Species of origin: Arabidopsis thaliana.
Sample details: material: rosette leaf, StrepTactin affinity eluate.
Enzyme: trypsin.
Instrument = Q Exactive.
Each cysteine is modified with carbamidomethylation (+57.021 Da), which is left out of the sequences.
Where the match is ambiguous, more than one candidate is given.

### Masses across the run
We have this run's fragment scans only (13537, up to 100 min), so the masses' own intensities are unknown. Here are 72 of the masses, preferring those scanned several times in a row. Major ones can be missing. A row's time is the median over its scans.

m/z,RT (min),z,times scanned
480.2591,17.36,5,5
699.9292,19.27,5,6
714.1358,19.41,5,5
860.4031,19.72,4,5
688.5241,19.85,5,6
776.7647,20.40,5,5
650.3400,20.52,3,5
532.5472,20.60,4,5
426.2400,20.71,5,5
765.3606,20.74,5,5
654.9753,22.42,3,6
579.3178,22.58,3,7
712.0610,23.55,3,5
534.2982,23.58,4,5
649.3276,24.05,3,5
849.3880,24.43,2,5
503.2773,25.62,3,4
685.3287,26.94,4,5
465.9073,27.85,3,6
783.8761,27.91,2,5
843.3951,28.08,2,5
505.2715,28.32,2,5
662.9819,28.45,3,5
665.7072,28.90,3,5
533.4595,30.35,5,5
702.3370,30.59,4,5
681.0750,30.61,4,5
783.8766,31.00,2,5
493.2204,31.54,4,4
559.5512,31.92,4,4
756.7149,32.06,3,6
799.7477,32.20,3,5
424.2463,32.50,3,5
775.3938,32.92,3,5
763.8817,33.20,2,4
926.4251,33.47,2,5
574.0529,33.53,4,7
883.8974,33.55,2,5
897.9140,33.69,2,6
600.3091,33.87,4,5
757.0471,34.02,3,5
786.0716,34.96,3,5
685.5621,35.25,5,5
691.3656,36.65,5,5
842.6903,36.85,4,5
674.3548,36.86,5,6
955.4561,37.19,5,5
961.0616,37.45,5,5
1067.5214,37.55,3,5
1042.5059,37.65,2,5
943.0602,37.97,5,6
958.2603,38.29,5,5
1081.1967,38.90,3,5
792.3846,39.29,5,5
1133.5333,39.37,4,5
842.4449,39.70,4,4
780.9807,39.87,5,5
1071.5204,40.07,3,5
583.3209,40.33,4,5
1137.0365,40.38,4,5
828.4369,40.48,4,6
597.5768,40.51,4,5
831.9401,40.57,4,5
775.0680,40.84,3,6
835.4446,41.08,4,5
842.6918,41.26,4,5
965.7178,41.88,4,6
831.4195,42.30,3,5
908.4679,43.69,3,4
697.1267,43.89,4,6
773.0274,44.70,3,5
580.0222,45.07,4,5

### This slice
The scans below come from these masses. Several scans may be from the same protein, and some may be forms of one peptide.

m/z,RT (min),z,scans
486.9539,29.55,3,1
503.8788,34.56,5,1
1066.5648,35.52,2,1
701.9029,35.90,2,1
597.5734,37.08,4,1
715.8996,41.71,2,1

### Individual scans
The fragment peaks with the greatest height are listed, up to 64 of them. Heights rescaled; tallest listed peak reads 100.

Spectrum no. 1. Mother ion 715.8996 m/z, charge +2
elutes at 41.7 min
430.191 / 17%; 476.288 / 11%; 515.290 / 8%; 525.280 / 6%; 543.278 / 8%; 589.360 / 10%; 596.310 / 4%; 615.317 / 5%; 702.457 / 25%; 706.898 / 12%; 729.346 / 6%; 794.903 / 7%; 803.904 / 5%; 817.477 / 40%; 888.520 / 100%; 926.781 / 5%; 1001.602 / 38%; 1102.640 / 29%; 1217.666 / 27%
Peptide: [+27.9949]-GKDTIADIITSIR
Match confidence: fair, 75%
Lower-ranked matches: GK[+27.9949]DTIADIITSIR (speculative, 10%)
These differ only in where the modification sits.
From: Small ribosomal subunit protein uS8c (rps8, P56801)
Peak labels, taking the likeliest candidate: 430.191 (b4+), 476.288 (y4+), 543.278 (b5+), 589.360 (y5+), 596.310 (b6-H2O+), 702.457 (y6+), 706.898 (parent-H2O++), 729.346 (b7+), 817.477 (y7+), 888.520 (y8+), 1001.602 (y9+), 1102.640 (y10+), 1217.666 (y11+)

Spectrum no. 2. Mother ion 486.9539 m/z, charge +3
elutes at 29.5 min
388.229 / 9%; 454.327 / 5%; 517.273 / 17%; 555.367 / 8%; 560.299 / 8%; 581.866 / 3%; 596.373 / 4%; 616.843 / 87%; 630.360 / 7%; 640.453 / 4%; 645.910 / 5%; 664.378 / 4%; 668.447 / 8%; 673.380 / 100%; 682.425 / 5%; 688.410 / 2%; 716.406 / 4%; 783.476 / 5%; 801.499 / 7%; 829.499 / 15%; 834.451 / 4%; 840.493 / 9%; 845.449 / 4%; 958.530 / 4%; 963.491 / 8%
Peptide: ILLREGFIENVR
Match confidence: firm, 99%
Lower-ranked matches: none in contention
From: Small ribosomal subunit protein uS8c (rps8, P56801)
Peak labels: 388.229 (y3+), 517.273 (y4+), 560.299 (y9++), 616.843 (y10++), 630.360 (y5+), 664.378 (y11-H2O++), 673.380 (y11++), 682.425 (b6+), 801.499 (a7+), 829.499 (b7+), 834.451 (y7+), 963.491 (y8+)

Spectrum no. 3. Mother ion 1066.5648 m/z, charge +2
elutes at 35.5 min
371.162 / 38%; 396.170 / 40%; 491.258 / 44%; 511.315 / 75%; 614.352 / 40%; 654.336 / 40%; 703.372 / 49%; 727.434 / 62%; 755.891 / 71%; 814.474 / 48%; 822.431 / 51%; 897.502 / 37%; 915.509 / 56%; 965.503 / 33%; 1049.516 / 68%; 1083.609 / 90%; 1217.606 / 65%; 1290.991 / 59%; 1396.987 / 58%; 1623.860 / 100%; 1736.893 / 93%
Peptide: VIESGKISTPAPASDGLLFTE
Match confidence: good, 90%
Lower-ranked matches: none in contention
From: Bifunctional nuclease 1 (BBD1, Q9FWS6)
Peak labels: 614.352 (b6+), 727.434 (b7+), 755.891 (b16++), 814.474 (b8+), 897.502 (b9-H2O+), 915.509 (b9+), 1049.516 (y10+), 1083.609 (b11+), 1217.606 (y12+), 1623.860 (b17+)

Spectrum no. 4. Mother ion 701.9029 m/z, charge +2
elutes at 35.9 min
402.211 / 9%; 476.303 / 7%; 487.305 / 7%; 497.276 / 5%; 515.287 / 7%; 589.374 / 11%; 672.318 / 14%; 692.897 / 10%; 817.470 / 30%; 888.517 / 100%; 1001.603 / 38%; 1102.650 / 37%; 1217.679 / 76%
Peptide: GKDTIADIITSIR
Match confidence: firm, 99%
Lower-ranked matches: none in contention
From: Small ribosomal subunit protein uS8c (rps8, P56801)
Peak labels: 497.276 (b5-H2O+), 515.287 (b5+), 589.374 (y5+), 692.897 (parent-H2O++), 888.517 (y8+), 1001.603 (y9+), 1102.650 (y10+), 1217.679 (y11+)

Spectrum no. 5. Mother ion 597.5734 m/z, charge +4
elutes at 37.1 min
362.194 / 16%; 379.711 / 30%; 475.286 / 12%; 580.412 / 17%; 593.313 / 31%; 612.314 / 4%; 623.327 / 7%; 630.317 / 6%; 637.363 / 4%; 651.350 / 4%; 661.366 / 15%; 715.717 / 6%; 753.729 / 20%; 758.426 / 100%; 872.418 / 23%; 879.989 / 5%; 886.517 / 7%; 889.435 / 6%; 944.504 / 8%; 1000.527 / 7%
Peptide: KDAWEELKSTLEAKPWISQK
Match confidence: good, 90%
Lower-ranked matches: none in contention
From: Small ribosomal subunit protein cS23z (At1g68590, Q9SX22)
Peak labels: 379.711 (y6++), 475.286 (y4+), 593.313 (parent-NH3++++), 612.314 (int. PWISQ), 651.350 (b11++), 661.366 (y5+), 753.729 (y19+++), 758.426 (y6+), 872.418 (b7+), 886.517 (y7+), 1000.527 (b8+)

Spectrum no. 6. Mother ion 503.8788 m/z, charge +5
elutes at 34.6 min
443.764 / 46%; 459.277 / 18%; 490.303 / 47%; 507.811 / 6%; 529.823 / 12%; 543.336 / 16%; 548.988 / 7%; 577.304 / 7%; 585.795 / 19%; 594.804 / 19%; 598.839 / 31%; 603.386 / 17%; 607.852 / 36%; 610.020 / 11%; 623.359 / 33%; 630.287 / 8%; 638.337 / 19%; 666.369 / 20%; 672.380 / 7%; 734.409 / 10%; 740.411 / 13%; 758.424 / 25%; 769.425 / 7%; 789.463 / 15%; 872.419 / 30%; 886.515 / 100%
Against scan 5, the neutral mass is about 128.09 Da heavier. Shared peaks include scan 5's b7+. Moved by the same mass, divided by the ion's charge: that scan's y4+ to 603.386 (y5+ here), y5+ to 789.463 (y6+ here), y6+ to 886.515 (y7+ here), y6++ to 443.764 (y7++ here).
Peptide: KDAWEELKSTLEAKPWISQKK
Match confidence: firm, 99%
Lower-ranked matches: none in contention
From: Small ribosomal subunit protein cS23z (At1g68590, Q9SX22)
Peak labels: 443.764 (y7++), 490.303 (y4+), 507.811 (y8++), 543.336 (y9++), 585.795 (b10-H2O++), 594.804 (b10++), 598.839 (y10-H2O++), 603.386 (y5+), 607.852 (y10++), 630.287 (b5+), 638.337 (b16+++), 672.380 (y17+++), 734.409 (y18+++), 740.411 (int. PWISQK), 758.424 (y13++), 789.463 (y6+), 872.419 (b7+), 886.515 (y7+)

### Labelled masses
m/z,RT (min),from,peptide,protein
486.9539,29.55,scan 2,ILLREGFIENVR,rps8
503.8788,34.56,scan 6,KDAWEELKSTLEAKPWISQKK,At1g68590
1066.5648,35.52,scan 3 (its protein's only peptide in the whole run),VIESGKISTPAPASDGLLFTE,BBD1 (rests on one peptide)
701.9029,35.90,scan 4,GKDTIADIITSIR,rps8
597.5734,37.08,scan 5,KDAWEELKSTLEAKPWISQK,At1g68590
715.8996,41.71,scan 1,[+27.9949]-GKDTIADIITSIR (site uncertain),rps8

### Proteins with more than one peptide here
- Scans 1, 2 and 4: 2 peptides of Small ribosomal subunit protein uS8c (rps8, P56801). These scans cover residues 2-14 and 38-49 of its 134 residues.
- Scans 5 and 6: 2 peptides of Small ribosomal subunit protein cS23z (At1g68590, Q9SX22). These scans cover residues 121-141 of its 166 residues.